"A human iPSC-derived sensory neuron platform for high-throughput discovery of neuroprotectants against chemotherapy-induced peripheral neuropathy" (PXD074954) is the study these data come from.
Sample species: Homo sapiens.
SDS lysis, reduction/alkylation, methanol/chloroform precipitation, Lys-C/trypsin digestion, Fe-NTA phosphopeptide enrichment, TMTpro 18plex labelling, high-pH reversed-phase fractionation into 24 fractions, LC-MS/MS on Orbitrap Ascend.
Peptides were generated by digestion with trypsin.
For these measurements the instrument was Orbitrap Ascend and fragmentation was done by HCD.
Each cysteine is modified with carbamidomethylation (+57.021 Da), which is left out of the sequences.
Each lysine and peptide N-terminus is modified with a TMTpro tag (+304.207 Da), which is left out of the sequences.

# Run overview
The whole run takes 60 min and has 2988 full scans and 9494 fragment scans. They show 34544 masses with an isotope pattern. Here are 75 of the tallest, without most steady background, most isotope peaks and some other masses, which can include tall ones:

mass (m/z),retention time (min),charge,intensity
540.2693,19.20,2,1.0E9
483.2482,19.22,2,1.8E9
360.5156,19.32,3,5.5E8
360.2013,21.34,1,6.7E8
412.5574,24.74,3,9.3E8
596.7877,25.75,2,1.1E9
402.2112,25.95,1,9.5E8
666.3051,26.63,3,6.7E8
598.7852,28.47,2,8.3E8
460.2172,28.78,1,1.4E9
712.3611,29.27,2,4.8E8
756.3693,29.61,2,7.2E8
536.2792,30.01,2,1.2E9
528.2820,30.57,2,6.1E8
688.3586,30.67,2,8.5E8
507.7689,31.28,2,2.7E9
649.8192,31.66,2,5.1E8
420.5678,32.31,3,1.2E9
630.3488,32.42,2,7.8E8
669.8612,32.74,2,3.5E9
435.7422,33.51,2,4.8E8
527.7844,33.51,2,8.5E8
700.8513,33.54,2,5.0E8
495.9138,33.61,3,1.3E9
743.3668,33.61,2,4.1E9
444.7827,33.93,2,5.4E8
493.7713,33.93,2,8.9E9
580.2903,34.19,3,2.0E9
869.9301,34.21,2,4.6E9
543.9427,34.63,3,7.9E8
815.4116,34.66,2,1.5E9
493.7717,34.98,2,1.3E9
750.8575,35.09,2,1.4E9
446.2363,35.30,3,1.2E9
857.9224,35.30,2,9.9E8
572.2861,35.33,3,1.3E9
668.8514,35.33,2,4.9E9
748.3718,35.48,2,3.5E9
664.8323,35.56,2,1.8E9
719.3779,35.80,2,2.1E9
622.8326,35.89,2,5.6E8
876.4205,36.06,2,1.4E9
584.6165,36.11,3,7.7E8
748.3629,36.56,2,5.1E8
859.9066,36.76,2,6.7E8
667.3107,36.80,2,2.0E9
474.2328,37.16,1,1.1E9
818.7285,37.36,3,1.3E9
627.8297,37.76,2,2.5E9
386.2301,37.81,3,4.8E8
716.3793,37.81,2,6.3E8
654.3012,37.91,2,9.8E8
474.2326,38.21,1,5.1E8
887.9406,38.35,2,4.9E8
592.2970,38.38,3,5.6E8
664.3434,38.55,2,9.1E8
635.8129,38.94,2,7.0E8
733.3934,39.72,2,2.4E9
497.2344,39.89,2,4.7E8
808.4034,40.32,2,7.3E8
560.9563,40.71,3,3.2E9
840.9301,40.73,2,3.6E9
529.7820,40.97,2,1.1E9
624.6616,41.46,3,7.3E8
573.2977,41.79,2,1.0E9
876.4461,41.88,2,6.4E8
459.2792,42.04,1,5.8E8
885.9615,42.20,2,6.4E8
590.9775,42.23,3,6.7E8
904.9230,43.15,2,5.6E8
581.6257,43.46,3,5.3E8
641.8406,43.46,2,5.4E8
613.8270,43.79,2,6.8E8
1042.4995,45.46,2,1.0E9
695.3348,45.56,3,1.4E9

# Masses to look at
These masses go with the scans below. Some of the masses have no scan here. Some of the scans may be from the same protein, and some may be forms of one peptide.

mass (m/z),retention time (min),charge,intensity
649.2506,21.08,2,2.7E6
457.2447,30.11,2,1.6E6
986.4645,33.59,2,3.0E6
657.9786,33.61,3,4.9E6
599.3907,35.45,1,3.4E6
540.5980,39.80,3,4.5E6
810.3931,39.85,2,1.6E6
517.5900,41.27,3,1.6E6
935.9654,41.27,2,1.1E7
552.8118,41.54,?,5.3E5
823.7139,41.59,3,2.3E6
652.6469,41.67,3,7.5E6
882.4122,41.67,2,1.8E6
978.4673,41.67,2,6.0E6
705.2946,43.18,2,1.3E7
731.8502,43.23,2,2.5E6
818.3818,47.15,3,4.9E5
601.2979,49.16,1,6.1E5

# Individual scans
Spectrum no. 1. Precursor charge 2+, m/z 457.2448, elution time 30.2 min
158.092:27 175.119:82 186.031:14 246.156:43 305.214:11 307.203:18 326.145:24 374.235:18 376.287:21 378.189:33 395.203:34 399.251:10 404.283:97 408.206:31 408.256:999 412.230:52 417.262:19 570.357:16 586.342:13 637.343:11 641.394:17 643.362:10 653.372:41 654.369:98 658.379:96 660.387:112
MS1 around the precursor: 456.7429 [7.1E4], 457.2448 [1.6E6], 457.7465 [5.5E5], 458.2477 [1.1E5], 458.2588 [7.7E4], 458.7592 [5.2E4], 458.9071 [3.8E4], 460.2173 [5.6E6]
Matched peaks: nothing assigned
Ranking: no confident match

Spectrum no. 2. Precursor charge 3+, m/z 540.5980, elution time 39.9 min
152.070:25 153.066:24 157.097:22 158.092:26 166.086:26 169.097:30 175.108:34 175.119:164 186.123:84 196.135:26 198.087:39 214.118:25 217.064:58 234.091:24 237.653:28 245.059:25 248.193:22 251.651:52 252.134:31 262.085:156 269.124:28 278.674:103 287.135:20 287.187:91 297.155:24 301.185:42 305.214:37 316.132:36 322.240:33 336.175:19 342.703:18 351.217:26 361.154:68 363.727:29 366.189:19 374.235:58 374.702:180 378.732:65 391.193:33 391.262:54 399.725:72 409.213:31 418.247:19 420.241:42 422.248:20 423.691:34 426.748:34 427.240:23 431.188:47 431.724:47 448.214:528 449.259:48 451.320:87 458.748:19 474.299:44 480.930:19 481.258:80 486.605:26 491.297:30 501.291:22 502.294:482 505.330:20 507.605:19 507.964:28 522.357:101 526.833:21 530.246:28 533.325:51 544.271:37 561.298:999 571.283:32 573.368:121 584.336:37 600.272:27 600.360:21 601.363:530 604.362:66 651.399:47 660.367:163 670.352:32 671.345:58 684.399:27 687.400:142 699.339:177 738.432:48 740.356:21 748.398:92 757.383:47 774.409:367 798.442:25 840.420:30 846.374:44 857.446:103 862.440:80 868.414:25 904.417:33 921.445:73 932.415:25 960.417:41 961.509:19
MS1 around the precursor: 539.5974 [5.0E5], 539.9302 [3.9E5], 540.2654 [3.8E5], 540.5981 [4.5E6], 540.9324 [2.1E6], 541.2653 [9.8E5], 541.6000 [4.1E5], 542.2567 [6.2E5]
Matched peaks:
* 561.30 = y5
* 601.36 = b3-H3PO4
* 448.21 = y4
* 502.29 = b2-H3PO4
* 774.41 = y7
* 699.34 = b3
* 175.12 = y1
* 660.37 = y6
* 262.09 = int. M[Oxidation]N
* 857.45 = y8-CH4SO
* 748.40 = b4-H3PO4
* 186.12 = int. NV-CO
* 862.44 = b5-H3PO4
* 921.45 = y8
* 361.15 = int. VM[Oxidation]N
* 671.35 = a3
* 431.19 = y4-NH3
* 757.38 = y7-NH3
* 846.37 = b4
* 960.42 = b5
* 544.27 = y5-NH3
* 305.21 = cleaved tag
* 391.19 = y3
* 904.42 = y8-NH3
* 600.27 = b2
* 158.09 = y1-NH3
* 932.42 = a5
* 214.12 = int. NV
* 234.09 = int. M[Oxidation]N-CO
* 287.14 = y2-NH3
* 961.51 = b6-H3PO4
Ranking:
1. S[Phospho]QVM[Oxidation]NVIGSER	0.99
Source protein: Dedicator of cytokinesis protein 1 (DOCK1, Q14185)

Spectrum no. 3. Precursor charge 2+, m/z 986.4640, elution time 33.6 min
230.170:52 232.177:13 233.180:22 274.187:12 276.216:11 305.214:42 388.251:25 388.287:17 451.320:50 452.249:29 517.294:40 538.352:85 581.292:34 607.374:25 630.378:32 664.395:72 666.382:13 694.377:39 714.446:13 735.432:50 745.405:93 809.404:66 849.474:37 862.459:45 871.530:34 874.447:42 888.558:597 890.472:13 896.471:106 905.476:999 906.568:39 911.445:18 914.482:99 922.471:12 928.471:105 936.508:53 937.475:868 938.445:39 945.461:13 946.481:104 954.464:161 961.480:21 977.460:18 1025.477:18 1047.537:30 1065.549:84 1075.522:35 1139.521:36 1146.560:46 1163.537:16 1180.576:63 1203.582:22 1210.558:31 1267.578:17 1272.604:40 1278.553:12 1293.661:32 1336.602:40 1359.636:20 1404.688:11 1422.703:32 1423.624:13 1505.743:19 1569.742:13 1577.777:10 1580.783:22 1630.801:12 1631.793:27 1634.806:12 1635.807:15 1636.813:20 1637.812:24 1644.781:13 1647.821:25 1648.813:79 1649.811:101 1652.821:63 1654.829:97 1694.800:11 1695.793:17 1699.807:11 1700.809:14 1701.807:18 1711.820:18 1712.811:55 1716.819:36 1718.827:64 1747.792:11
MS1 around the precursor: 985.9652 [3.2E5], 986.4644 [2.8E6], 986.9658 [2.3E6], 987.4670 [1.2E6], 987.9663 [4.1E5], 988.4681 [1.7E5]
Matched peaks:
* 937.48 = prec-H3PO4++
* 954.46 = prec-CH4SO++
* 745.41 = b4-CH4SO
* 538.35 = y2
* 1065.55 = y8-H3PO4
* 664.40 = y4-H3PO4
* 809.40 = b4
* 1180.58 = y9-H3PO4
* 936.51 = y7-H3PO4
* 735.43 = y5-H3PO4
* 451.32 = y1
* 1146.56 = b8-CH4SO
* 305.21 = cleaved tag
* 874.45 = b5-CH4SO
* 1336.60 = b10-H3PO4
* 517.29 = b2-CH4SO
* 694.38 = b3
* 938.45 = b5
* 849.47 = y6-H3PO4
* 1139.52 = b7
* 1075.52 = b7-CH4SO
* 581.29 = b2
* 1293.66 = y10-H3PO4
* 1422.70 = y11-H3PO4
* 630.38 = b3-CH4SO
* 1210.56 = b8
* 452.25 = b1
* 607.37 = y3-H3PO4
* 1203.58 = b9-CH4SO
* 961.48 = b6-CH4SO
* 1025.48 = b6
* 977.46 = prec-H2O++
* 1267.58 = b9
* 1163.54 = y8
* 1423.62 = b11-H3PO4
* 666.38 = a3
* 1278.55 = y9
Ranking:
1. M[Oxidation]EIDESNAGS[Phospho]SK	0.98
Source protein: Zinc fingers and homeoboxes protein 1 (ZHX1, Q9UKY1)

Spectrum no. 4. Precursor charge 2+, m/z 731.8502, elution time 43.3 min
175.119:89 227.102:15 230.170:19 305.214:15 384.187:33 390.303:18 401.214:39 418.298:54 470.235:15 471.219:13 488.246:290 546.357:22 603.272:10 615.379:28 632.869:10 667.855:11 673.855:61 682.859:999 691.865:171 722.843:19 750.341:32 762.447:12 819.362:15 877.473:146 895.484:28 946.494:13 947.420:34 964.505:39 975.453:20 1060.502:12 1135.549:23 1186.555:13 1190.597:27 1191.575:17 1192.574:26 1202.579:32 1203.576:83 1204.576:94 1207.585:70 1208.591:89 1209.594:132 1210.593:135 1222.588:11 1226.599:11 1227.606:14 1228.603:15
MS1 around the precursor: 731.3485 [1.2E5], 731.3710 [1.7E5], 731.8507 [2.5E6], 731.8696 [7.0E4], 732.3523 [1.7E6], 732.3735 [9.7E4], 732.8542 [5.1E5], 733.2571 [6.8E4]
Matched peaks:
* 682.86 = prec-H3PO4++
* 488.25 = y4
* 877.47 = b5-H3PO4
* 175.12 = y1
* 418.30 = b1
* 964.51 = b6-H3PO4
* 401.21 = y3
* 947.42 = y8-H3PO4
* 384.19 = y3-NH3
* 750.34 = y6
* 615.38 = b3-H3PO4
* 1190.60 = b8-H3PO4
* 546.36 = b2
* 975.45 = b5
* 722.84 = prec-H2O++
* 390.30 = a1
* 819.36 = y7-H3PO4
* 470.24 = y4-H2O
* 227.10 = int. PE
* 305.21 = cleaved tag
* 471.22 = y4-NH3
* 762.45 = b4-H3PO4
* 603.27 = y5
Ranking:
1. LQS[Phospho]FDSPER	0.99
Source protein: RNA-binding protein 6 (RBM6, P78332)

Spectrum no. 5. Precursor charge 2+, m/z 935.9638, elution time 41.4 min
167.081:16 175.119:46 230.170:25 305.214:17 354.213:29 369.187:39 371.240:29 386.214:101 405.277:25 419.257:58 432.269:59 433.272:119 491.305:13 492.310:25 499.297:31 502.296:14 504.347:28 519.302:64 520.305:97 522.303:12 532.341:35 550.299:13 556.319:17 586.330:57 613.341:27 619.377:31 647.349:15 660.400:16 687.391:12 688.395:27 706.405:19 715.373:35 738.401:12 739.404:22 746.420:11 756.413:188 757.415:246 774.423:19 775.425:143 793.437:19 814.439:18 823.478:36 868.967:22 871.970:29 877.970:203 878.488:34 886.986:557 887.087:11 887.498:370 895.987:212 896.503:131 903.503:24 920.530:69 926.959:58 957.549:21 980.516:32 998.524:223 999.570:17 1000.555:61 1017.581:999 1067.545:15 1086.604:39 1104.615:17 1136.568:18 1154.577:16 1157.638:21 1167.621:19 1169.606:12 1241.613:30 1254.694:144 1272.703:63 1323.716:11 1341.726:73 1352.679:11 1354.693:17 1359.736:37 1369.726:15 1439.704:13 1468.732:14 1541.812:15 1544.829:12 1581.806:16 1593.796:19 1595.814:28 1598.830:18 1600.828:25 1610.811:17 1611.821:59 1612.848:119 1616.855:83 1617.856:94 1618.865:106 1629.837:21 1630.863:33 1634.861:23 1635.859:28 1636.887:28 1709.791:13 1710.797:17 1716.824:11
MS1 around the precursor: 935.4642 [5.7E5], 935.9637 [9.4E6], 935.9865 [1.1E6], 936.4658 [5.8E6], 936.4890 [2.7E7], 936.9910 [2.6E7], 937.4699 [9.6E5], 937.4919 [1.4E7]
Matched peaks:
* 998.52 = y10
* 775.43 = b5-H3PO4
* 386.21 = y4
* 926.96 = prec-H2O++
* 419.26 = b1
* 586.33 = y6
* 175.12 = y1
* 369.19 = y4-NH3
* 532.34 = b2
* 715.37 = y7
* 980.52 = y10-H2O
* 499.30 = y5
* 619.38 = b3
* 1241.61 = y13-H3PO4
* 504.35 = a2
* 688.40 = b4-H2O
* 706.41 = b4
* 814.44 = y8
* 1598.83 = b14-H3PO4
* 1354.69 = y14-H3PO4
* 305.21 = cleaved tag
* 1154.58 = y12-H3PO4
* 1541.81 = b13-H3PO4
* 1067.55 = y11-H3PO4
Ranking:
1. NISSS[Phospho]PSVESLPGGR	0.95
Source protein: TBC1 domain family member 5 (TBC1D5, Q92609)

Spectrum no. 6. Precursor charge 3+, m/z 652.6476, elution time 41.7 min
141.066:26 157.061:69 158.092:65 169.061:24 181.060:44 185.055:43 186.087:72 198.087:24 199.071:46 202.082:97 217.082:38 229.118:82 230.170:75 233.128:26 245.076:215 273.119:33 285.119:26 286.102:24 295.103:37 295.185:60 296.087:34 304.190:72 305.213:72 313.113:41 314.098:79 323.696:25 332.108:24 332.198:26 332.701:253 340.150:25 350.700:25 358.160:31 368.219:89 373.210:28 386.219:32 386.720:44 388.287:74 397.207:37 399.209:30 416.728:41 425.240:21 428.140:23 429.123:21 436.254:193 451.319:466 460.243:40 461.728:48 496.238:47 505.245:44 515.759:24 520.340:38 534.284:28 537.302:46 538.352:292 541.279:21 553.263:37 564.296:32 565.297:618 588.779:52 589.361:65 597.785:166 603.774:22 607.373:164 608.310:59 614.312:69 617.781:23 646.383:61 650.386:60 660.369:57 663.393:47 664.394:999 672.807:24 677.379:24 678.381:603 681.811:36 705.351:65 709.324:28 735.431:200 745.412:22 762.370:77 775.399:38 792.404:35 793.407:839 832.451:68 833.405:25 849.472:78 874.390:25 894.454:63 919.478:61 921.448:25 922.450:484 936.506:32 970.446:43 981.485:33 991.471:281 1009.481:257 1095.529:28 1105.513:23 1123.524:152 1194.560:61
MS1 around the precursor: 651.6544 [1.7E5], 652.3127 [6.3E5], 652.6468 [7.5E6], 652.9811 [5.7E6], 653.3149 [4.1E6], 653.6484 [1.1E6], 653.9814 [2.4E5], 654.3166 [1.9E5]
Relative to scan 3, the neutral mass is about 15.99 Da lighter. Shared peaks include scan 3's y1 and y2. Moved by the same mass: scan 3's b1 to 436.25, b2 to 565.30, b3 to 678.38, b4 to 793.41, b5 to 922.45.
Matched peaks:
* 664.39 = y4-H3PO4
* 793.41 = b4
* 565.30 = b2
* 678.38 = b3
* 922.45 = b5
* 451.32 = y1
* 538.35 = y2
* 991.47 = b6-H2O
* 1009.48 = b6
* 332.70 = y4-H3PO4++
* 245.08 = int. DE
* 735.43 = y5-H3PO4
* 436.25 = b1
* 607.37 = y3-H3PO4
* 1123.52 = b7
* 202.08 = int. SN
* 368.22 = y5-H3PO4++
* 229.12 = int. ID
* 314.10 = int. DES-H2O
* 849.47 = y6-H3PO4
* 762.37 = y4
* 304.19 = y3-H3PO4++
* 186.09 = int. NA
* 305.21 = cleaved tag
* 158.09 = int. NA-CO
* 705.35 = y3
* 894.45 = a5
* 1194.56 = b8
* 650.39 = a3
* 660.37 = b3-H2O
* 199.07 = int. ES-H2O
* 537.30 = a2
* 217.08 = int. ES
* 775.40 = b4-H2O
* 520.34 = y2-H2O
* 273.12 = int. SNA
* 981.49 = a6
* 936.51 = y7-H3PO4
* 358.16 = int. EID
* 1095.53 = a7
* 340.15 = int. EID-H2O
* 833.41 = y5
* 332.11 = int. DES
* 1105.51 = b7-H2O
* 425.24 = y6-H3PO4++
Ranking:
1. MEIDESNAGS[Phospho]SK	0.98
Source protein: Zinc fingers and homeoboxes protein 1 (ZHX1, Q9UKY1)

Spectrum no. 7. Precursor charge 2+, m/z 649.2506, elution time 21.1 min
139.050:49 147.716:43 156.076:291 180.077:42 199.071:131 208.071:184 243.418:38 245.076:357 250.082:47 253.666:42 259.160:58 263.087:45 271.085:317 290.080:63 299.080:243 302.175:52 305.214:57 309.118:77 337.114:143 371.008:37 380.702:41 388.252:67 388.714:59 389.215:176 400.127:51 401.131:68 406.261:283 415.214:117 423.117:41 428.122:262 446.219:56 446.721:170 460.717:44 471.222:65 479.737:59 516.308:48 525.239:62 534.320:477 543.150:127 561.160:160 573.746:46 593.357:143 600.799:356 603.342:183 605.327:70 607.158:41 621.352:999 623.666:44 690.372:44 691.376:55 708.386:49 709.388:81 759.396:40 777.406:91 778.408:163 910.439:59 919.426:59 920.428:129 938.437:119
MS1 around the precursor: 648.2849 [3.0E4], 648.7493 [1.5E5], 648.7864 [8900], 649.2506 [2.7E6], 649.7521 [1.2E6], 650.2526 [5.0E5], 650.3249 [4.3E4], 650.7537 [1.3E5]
Matched peaks:
* 621.35 = b3
* 534.32 = b2
* 245.08 = y2-H2O
* 406.26 = b1
* 603.34 = b3-H2O
* 593.36 = a3
* 777.41 = b5-H3PO4
* 305.21 = cleaved tag
* 708.39 = b4
* 516.31 = b2-H2O
* 263.09 = y2
* 690.37 = b4-H2O
* 423.12 = y3
Ranking:
1. TQSSS[Phospho]CED	0.90
2. TQSS[Phospho]SCED	0.05
Positional isomers that this scan does not fully resolve.
Source protein: Isoform 3 of Peripheral plasma membrane protein CASK (CASK, O14936-3)

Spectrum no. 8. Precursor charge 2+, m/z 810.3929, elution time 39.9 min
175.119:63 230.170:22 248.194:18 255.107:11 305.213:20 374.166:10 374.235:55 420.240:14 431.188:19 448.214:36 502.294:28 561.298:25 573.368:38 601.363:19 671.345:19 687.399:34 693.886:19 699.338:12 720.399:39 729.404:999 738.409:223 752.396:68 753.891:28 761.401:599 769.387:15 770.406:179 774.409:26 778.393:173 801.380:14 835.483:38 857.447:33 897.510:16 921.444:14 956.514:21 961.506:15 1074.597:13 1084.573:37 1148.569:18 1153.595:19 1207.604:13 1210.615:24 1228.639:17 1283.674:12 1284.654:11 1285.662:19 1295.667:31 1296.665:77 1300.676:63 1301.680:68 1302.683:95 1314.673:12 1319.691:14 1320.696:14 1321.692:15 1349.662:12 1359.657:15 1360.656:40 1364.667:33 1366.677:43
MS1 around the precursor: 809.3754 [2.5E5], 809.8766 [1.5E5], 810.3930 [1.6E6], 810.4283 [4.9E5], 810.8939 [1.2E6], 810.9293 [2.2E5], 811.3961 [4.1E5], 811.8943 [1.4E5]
The same neutral mass as scan 2, at another charge and at about the same time. Shared peaks include that scan's b3, y1, y4, y5, y7 and y8.
Matched peaks:
* 761.40 = prec-H3PO4++
* 778.39 = prec-CH4SO++
* 175.12 = y1
* 1084.57 = y10-CH4SO
* 448.21 = y4
* 857.45 = y8-CH4SO
* 502.29 = b2-H3PO4
* 774.41 = y7
* 561.30 = y5
* 956.51 = y9-CH4SO
* 305.21 = cleaved tag
* 601.36 = b3-H3PO4
* 431.19 = y4-NH3
* 671.35 = a3
* 1148.57 = y10
* 961.51 = b6-H3PO4
* 921.44 = y8
* 801.38 = prec-H2O++
* 1074.60 = b7-H3PO4
* 699.34 = b3
* 374.17 = y3-NH3
Ranking:
1. S[Phospho]QVM[Oxidation]NVIGSER	0.99
Source protein: Dedicator of cytokinesis protein 1 (DOCK1, Q14185)

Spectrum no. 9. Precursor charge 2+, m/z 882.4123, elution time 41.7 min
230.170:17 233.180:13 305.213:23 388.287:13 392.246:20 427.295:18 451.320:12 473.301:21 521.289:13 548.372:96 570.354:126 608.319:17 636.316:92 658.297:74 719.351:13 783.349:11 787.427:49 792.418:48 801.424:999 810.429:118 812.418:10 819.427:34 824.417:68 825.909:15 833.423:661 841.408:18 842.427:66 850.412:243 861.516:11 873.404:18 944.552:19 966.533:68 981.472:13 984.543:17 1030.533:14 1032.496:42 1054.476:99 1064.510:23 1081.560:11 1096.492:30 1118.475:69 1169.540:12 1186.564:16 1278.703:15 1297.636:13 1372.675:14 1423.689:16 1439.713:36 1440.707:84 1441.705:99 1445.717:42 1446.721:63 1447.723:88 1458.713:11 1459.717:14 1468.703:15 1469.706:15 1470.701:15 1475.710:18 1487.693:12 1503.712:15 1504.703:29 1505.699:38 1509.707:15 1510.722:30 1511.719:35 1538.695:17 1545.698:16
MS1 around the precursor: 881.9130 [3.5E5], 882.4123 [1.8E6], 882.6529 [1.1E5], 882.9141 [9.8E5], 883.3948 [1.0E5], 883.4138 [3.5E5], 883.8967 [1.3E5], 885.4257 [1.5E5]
Matched peaks: nothing assigned
Ranking: no peptide assigned

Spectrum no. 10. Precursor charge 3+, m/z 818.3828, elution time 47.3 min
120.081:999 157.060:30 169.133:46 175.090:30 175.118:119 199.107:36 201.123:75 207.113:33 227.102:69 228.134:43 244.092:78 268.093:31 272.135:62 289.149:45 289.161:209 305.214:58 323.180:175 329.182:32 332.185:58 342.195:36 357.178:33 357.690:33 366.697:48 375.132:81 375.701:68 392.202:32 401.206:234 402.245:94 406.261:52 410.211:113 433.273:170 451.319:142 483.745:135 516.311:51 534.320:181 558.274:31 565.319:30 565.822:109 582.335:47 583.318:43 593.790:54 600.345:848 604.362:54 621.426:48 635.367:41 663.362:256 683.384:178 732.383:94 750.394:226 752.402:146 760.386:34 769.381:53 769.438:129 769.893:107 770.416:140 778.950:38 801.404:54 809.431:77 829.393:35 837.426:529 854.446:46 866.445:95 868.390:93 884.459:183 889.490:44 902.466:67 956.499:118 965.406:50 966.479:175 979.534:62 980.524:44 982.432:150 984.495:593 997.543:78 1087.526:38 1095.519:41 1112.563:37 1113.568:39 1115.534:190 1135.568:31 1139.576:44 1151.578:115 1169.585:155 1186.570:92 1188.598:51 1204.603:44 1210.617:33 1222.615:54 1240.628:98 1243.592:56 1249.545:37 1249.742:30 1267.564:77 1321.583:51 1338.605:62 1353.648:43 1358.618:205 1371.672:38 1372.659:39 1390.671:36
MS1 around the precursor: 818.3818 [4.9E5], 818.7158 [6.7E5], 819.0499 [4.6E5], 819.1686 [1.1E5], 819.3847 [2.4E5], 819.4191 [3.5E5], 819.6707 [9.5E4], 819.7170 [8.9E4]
Matched peaks:
* 120.08 = F immonium
* 600.35 = y5
* 984.50 = b6
* 837.43 = b5
* 663.36 = b3
* 750.39 = b4
* 289.16 = y2
* 1358.62 = b10
* 1115.53 = b7
* 884.46 = y8-H3PO4
* 534.32 = b2
* 683.38 = y6-H3PO4
* 966.48 = b6-H2O
* 433.27 = b1
* 1169.59 = y11-H3PO4
* 982.43 = y8
* 770.42 = y7-H3PO4
* 175.12 = y1
* 956.50 = a6
* 1240.63 = y12-H3PO4
* 402.25 = y3
* 732.38 = b4-H2O
* 868.39 = y7
* 1186.57 = b8
* 375.13 = int. MAGD
* 244.09 = int. AGD
* 997.54 = y9-H3PO4
* 1267.56 = y11
* 809.43 = a5
* 272.14 = y2-NH3
* 1338.61 = y12
* 305.21 = cleaved tag
* 1243.59 = b9
* 1321.58 = y12-NH3
* 516.31 = b2-H2O
* 965.41 = y8-NH3
* 582.34 = y5-H2O
* 583.32 = y5-NH3
* 228.13 = int. IN
* 1095.52 = y9
* 635.37 = a3
* 1113.57 = y10-H3PO4 isotope
* 1371.67 = y13-H3PO4
* 1249.55 = y11-H2O
* 1112.56 = y10-H3PO4
* 342.20 = y6-H3PO4++
* 199.11 = int. PT
* 357.18 = int. AGDI
* 329.18 = int. TLN
Ranking:
1. QTESSFMAGDINST[Phospho]PTLNR	0.98
Source protein: Adhesion G protein-coupled receptor L1 (ADGRL1, O94910)

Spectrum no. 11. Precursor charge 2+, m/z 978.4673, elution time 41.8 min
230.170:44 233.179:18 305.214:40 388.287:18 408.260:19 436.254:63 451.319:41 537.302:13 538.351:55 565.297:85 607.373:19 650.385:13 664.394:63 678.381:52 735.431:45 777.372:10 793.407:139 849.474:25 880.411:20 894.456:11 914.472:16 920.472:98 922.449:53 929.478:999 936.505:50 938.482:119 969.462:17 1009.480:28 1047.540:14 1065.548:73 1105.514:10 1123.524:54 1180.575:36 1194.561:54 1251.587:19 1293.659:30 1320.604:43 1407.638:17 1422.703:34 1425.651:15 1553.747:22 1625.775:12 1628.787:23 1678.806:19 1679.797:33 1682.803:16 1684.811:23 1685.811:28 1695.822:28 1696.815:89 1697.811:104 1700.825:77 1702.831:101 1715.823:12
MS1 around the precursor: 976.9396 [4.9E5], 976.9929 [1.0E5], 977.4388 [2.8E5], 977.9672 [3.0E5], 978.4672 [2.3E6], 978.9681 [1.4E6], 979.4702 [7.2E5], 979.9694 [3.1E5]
Same neutral mass as scan 6, at another charge and at about the same time. Recurring here: that scan's b3, b4, b5, b6, b7, b8, y1 and y2.
Matched peaks:
* 929.48 = prec-H3PO4++
* 793.41 = b4
* 565.30 = b2
* 1065.55 = y8-H3PO4
* 664.39 = y4-H3PO4
* 436.25 = b1
* 538.35 = y2
* 1194.56 = b8
* 1123.52 = b7
* 922.45 = b5
* 678.38 = b3
* 936.51 = y7-H3PO4
* 735.43 = y5-H3PO4
* 1320.60 = b10-H3PO4
* 451.32 = y1
* 305.21 = cleaved tag
* 1180.58 = y9-H3PO4
* 1422.70 = y11-H3PO4
* 1293.66 = y10-H3PO4
* 1009.48 = b6
* 849.47 = y6-H3PO4
* 1251.59 = b9
* 607.37 = y3-H3PO4
* 408.26 = a1
* 1407.64 = b11-H3PO4
* 969.46 = prec-H2O++
* 650.39 = a3
* 537.30 = a2
* 894.46 = a5
* 1105.51 = b7-H2O
Ranking:
1. MEIDESNAGS[Phospho]SK	0.99
Source protein: Zinc fingers and homeoboxes protein 1 (ZHX1, Q9UKY1)

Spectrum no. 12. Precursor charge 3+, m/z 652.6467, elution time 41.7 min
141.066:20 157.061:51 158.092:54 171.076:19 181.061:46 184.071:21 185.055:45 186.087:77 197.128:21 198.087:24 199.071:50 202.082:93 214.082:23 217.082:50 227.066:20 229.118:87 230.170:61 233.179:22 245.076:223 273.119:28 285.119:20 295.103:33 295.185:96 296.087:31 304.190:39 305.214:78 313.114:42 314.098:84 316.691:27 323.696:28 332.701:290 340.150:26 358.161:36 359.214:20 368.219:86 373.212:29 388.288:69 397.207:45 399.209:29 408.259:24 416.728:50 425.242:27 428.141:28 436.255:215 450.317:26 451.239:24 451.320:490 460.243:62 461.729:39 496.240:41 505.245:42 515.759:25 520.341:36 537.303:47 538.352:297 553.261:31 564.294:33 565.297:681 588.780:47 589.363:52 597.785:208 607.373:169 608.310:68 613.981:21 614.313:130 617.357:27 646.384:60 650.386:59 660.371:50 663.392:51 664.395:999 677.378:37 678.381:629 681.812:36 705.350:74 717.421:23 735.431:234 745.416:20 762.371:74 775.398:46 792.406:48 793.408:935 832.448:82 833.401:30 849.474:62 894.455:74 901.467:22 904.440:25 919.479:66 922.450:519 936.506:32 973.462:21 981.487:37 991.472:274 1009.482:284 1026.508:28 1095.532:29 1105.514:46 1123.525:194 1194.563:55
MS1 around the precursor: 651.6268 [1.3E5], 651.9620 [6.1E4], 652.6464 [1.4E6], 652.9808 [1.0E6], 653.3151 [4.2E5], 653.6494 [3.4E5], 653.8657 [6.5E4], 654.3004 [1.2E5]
Same neutral mass as scan 11, at another charge and at about the same time. Shared peaks include that scan's b3, b4, b5, b6, b7, b8, y1 and y2.
Matched peaks:
* 664.40 = y4-H3PO4
* 793.41 = b4
* 565.30 = b2
* 678.38 = b3
* 922.45 = b5
* 451.32 = y1
* 538.35 = y2
* 332.70 = y4-H3PO4++
* 1009.48 = b6
* 991.47 = b6-H2O
* 735.43 = y5-H3PO4
* 245.08 = int. DE
* 436.26 = b1
* 1123.53 = b7
* 607.37 = y3-H3PO4
* 202.08 = int. SN
* 229.12 = int. ID
* 368.22 = y5-H3PO4++
* 305.21 = cleaved tag
* 186.09 = int. NA
* 705.35 = y3
* 762.37 = y4
* 894.46 = a5
* 849.47 = y6-H3PO4
* 650.39 = a3
* 1194.56 = b8
* 158.09 = int. NA-CO
* 217.08 = int. ES
* 660.37 = b3-H2O
* 199.07 = int. ES-H2O
* 537.30 = a2
* 775.40 = b4-H2O
* 1105.51 = b7-H2O
* 304.19 = y3-H3PO4++
* 981.49 = a6
* 358.16 = int. EID
* 520.34 = y2-H2O
* 936.51 = y7-H3PO4
* 833.40 = y5
* 1095.53 = a7
* 273.12 = int. SNA
* 425.24 = y6-H3PO4++
* 340.15 = int. EID-H2O
* 904.44 = b5-H2O
* 408.26 = a1
* 184.07 = int. SN-H2O
* 227.07 = int. DE-H2O
Ranking:
1. MEIDESNAGS[Phospho]SK	0.98
Source protein: Zinc fingers and homeoboxes protein 1 (ZHX1, Q9UKY1)

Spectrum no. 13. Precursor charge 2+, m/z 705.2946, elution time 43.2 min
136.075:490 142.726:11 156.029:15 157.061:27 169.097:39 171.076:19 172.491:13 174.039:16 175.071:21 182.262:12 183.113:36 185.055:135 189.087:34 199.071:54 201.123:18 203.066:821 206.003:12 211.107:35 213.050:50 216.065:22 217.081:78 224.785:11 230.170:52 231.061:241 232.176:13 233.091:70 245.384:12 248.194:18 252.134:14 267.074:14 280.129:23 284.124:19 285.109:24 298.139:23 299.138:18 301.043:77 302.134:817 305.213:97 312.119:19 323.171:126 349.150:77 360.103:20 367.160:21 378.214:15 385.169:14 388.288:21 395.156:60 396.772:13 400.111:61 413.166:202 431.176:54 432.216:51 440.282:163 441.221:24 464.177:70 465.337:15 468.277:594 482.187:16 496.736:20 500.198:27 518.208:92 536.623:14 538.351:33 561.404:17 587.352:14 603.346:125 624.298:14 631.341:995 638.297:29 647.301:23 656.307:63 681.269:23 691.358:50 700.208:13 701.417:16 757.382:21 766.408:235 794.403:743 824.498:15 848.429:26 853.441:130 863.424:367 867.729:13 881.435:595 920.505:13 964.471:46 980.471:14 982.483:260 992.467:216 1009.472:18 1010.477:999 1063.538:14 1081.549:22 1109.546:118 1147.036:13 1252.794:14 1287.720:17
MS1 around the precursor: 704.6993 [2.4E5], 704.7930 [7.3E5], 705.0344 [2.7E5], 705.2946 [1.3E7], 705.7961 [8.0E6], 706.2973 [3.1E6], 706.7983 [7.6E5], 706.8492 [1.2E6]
Matched peaks:
* 1010.48 = b5
* 631.34 = b2
* 203.07 = y2-H3PO4
* 302.13 = y3-H3PO4
* 794.40 = b3
* 881.44 = b4
* 468.28 = b1
* 136.08 = Y immonium
* 863.42 = b4-H2O
* 982.48 = a5
* 766.41 = a3
* 992.47 = b5-H2O
* 440.28 = a1
* 853.44 = a4
* 603.35 = a2
* 1109.55 = b6
* 305.21 = cleaved tag
* 518.21 = y5-H3PO4
* 217.08 = int. SE
* 301.04 = y2
* 656.31 = prec-H3PO4++
* 400.11 = y3
* 199.07 = int. SE-H2O
* 431.18 = y4-H3PO4
* 189.09 = int. SE-CO
* 681.27 = y6-H3PO4
* 1081.55 = a6
* 267.07 = int. VS[Phospho]
Ranking:
1. YYYSEVS[Phospho]D	0.99
Source protein: MIF4G domain-containing protein (MIF4GD, A9UHW6)

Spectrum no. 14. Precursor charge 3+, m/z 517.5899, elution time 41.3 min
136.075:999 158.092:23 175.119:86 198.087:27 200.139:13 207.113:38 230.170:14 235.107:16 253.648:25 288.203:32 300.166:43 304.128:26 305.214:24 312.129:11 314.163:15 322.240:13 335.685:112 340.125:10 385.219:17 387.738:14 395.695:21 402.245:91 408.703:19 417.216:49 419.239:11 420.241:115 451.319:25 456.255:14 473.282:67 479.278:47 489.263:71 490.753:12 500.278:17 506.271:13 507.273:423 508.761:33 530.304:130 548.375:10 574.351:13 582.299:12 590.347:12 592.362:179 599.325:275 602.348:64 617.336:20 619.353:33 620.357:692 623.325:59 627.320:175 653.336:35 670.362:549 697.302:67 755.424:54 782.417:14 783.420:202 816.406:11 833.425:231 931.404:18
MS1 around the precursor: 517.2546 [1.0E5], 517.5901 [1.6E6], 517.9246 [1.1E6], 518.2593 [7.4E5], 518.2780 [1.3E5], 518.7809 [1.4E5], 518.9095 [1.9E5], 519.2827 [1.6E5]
Matched peaks:
* 136.08 = Y immonium
* 620.36 = b3
* 670.36 = y7-H3PO4
* 507.27 = b2
* 599.33 = y6-H3PO4
* 833.43 = y8-H3PO4
* 783.42 = b4
* 592.36 = a3
* 530.30 = y5
* 420.24 = b1
* 335.69 = y7-H3PO4++
* 402.25 = y3
* 175.12 = y1
* 489.26 = b2-H2O
* 697.30 = y6
* 473.28 = y4
* 602.35 = b3-H2O
* 755.42 = a4
* 417.22 = y8-H3PO4++
* 479.28 = a2
* 300.17 = y6-H3PO4++
* 207.11 = int. YA-CO
* 288.20 = y2
* 305.21 = cleaved tag
* 158.09 = y1-NH3
* 931.40 = y8
* 385.22 = y3-NH3
* 235.11 = int. YA
* 456.26 = y4-NH3
Ranking:
1. DSLYAS[Phospho]GANLR	0.99
Source protein: Adhesion G protein-coupled receptor L1 (ADGRL1, O94910)

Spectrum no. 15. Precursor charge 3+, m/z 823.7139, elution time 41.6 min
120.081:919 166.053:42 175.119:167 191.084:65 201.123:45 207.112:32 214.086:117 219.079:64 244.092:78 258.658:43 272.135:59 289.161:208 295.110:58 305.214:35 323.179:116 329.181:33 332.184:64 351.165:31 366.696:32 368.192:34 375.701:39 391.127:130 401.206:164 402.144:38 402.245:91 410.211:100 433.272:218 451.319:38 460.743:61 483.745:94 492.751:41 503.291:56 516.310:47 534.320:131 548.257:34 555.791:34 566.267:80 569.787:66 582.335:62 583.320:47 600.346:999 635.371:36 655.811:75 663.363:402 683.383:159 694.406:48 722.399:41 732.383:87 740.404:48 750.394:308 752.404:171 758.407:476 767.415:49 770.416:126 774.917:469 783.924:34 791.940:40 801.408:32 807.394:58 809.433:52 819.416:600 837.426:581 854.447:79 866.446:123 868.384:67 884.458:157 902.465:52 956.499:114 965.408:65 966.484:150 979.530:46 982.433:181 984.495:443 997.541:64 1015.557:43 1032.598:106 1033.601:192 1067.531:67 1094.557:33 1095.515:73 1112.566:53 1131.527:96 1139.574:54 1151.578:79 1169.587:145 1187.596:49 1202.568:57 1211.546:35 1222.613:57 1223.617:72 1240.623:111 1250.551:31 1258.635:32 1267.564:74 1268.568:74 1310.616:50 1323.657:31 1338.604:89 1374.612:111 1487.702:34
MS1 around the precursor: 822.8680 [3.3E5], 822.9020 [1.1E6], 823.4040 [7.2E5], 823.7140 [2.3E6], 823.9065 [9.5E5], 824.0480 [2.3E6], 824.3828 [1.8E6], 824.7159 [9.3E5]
Against scan 10, the neutral mass is about 15.99 Da heavier. Shared peaks include that scan's y2, y3, y5, y7, y8, y9, y11 and y12. Moved by the same mass: that scan's b7 to 1131.53, b8 to 1202.57, b10 to 1374.61.
Matched peaks:
* 600.35 = y5
* 120.08 = F immonium
* 819.42 = b5-H2O
* 837.43 = b5
* 984.50 = b6
* 663.36 = b3
* 750.39 = b4
* 433.27 = b1
* 289.16 = y2
* 982.43 = y8
* 175.12 = y1
* 683.38 = y6-H3PO4
* 884.46 = y8-H3PO4
* 966.48 = b6-H2O
* 1169.59 = y11-H3PO4
* 534.32 = b2
* 391.13 = int. M[Oxidation]AGD
* 770.42 = y7-H3PO4
* 956.50 = a6
* 1240.62 = y12-H3PO4
* 1374.61 = b10
* 1131.53 = b7
* 402.25 = y3
* 1338.60 = y12
* 732.38 = b4-H2O
* 244.09 = int. AGD
* 1268.57 = y11 isotope
* 1267.56 = y11
* 1095.52 = y9
* 1067.53 = b7-CH4SO
* 868.38 = y7
* 191.08 = int. M[Oxidation]A-CO
* 965.41 = y8-NH3
* 219.08 = int. M[Oxidation]A
* 997.54 = y9-H3PO4
* 582.34 = y5-H2O
* 272.14 = y2-NH3
* 295.11 = int. FM[Oxidation]
* 1202.57 = b8
* 503.29 = y4
* 1112.57 = y10-H3PO4
* 809.43 = a5
* 1310.62 = b10-CH4SO
* 583.32 = y5-NH3
* 516.31 = b2-H2O
* 722.40 = a4
* 635.37 = a3
* 305.21 = cleaved tag
* 548.26 = y9++
* 1487.70 = b11
* 329.18 = int. TLN
Ranking:
1. QTESSFM[Oxidation]AGDINST[Phospho]PTLNR	0.98
Source protein: Adhesion G protein-coupled receptor L1 (ADGRL1, O94910)

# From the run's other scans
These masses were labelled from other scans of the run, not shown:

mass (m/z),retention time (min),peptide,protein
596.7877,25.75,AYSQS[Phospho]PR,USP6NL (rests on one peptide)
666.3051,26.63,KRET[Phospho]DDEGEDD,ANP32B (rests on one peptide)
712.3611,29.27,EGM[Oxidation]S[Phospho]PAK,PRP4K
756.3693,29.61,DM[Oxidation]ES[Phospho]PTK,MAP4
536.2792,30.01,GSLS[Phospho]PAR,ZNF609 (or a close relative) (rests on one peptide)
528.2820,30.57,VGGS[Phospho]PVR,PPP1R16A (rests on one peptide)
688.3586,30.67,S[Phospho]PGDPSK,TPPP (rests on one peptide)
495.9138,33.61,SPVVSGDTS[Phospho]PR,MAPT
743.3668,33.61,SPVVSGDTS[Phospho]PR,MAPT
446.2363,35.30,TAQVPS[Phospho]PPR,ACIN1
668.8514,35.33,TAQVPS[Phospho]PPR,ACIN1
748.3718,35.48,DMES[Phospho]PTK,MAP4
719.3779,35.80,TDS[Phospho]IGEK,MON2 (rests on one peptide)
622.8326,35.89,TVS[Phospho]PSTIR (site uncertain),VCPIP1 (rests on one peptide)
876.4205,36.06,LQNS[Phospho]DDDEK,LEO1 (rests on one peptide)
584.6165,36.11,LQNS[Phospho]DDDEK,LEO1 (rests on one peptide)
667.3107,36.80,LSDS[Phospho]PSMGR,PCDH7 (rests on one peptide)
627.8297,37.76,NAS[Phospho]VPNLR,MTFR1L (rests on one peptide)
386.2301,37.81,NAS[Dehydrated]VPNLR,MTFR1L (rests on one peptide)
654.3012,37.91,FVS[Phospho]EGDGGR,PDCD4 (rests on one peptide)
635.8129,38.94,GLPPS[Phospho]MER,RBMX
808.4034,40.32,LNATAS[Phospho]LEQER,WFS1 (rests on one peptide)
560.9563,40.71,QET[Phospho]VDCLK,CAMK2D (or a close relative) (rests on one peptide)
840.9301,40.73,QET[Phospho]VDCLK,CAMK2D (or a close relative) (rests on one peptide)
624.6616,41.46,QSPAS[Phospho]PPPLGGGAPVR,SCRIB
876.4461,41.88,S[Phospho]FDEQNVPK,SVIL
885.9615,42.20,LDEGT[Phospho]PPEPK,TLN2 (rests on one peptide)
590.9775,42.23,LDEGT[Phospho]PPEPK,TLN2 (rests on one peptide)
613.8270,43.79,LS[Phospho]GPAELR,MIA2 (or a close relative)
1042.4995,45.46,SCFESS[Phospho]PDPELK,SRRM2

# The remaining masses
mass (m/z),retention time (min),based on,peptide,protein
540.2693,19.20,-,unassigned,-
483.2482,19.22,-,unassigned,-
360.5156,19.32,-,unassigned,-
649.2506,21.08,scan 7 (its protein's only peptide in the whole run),TQSSS[Phospho]CED (site uncertain),CASK (rests on one peptide)
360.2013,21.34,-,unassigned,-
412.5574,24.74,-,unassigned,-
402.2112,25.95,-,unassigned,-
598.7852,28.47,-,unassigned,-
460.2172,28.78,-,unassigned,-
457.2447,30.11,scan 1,unassigned,-
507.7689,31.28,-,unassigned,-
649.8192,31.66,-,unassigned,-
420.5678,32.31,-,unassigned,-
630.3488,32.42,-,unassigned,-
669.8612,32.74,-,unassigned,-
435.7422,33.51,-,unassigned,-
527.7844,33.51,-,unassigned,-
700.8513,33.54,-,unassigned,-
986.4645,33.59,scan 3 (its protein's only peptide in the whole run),M[Oxidation]EIDESNAGS[Phospho]SK,ZHX1 (rests on one peptide)
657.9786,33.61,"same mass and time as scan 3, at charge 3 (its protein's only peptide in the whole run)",M[Oxidation]EIDESNAGS[Phospho]SK,ZHX1 (rests on one peptide)
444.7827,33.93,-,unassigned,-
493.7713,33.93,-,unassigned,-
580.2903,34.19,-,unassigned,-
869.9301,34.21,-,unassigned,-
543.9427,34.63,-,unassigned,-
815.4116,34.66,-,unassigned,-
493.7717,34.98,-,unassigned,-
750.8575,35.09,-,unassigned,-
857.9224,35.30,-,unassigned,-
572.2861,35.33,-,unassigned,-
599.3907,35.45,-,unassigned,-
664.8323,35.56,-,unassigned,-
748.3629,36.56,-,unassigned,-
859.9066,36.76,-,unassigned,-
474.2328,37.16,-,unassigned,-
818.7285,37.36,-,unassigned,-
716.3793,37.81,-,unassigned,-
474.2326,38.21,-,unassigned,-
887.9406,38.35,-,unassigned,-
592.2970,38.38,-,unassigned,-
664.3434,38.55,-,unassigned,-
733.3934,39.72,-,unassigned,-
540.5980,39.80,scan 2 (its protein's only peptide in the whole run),S[Phospho]QVM[Oxidation]NVIGSER,DOCK1 (rests on one peptide)
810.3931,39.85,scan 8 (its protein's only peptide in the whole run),S[Phospho]QVM[Oxidation]NVIGSER,DOCK1 (rests on one peptide)
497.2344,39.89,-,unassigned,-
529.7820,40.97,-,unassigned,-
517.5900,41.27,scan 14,DSLYAS[Phospho]GANLR,ADGRL1
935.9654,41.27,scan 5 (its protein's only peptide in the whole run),NISSS[Phospho]PSVESLPGGR,TBC1D5 (rests on one peptide)
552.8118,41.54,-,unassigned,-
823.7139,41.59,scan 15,QTESSFM[Oxidation]AGDINST[Phospho]PTLNR,ADGRL1
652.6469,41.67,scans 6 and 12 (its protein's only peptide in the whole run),MEIDESNAGS[Phospho]SK,ZHX1 (rests on one peptide)
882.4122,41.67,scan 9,unassigned,-
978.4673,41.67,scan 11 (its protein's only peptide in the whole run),MEIDESNAGS[Phospho]SK,ZHX1 (rests on one peptide)
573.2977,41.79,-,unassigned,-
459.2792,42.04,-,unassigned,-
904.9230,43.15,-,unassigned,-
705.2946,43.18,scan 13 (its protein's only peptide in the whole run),YYYSEVS[Phospho]D,MIF4GD (rests on one peptide)
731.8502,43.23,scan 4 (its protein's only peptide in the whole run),LQS[Phospho]FDSPER,RBM6 (rests on one peptide)
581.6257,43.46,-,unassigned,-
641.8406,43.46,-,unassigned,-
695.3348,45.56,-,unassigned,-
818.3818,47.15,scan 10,QTESSFMAGDINST[Phospho]PTLNR,ADGRL1
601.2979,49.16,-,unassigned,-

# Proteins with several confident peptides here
- Scans 10, 14 and 15: 2 peptides of Adhesion G protein-coupled receptor L1 (ADGRL1, O94910). These scans cover residues 1160-1178 and 1382-1392 of its 1474 residues.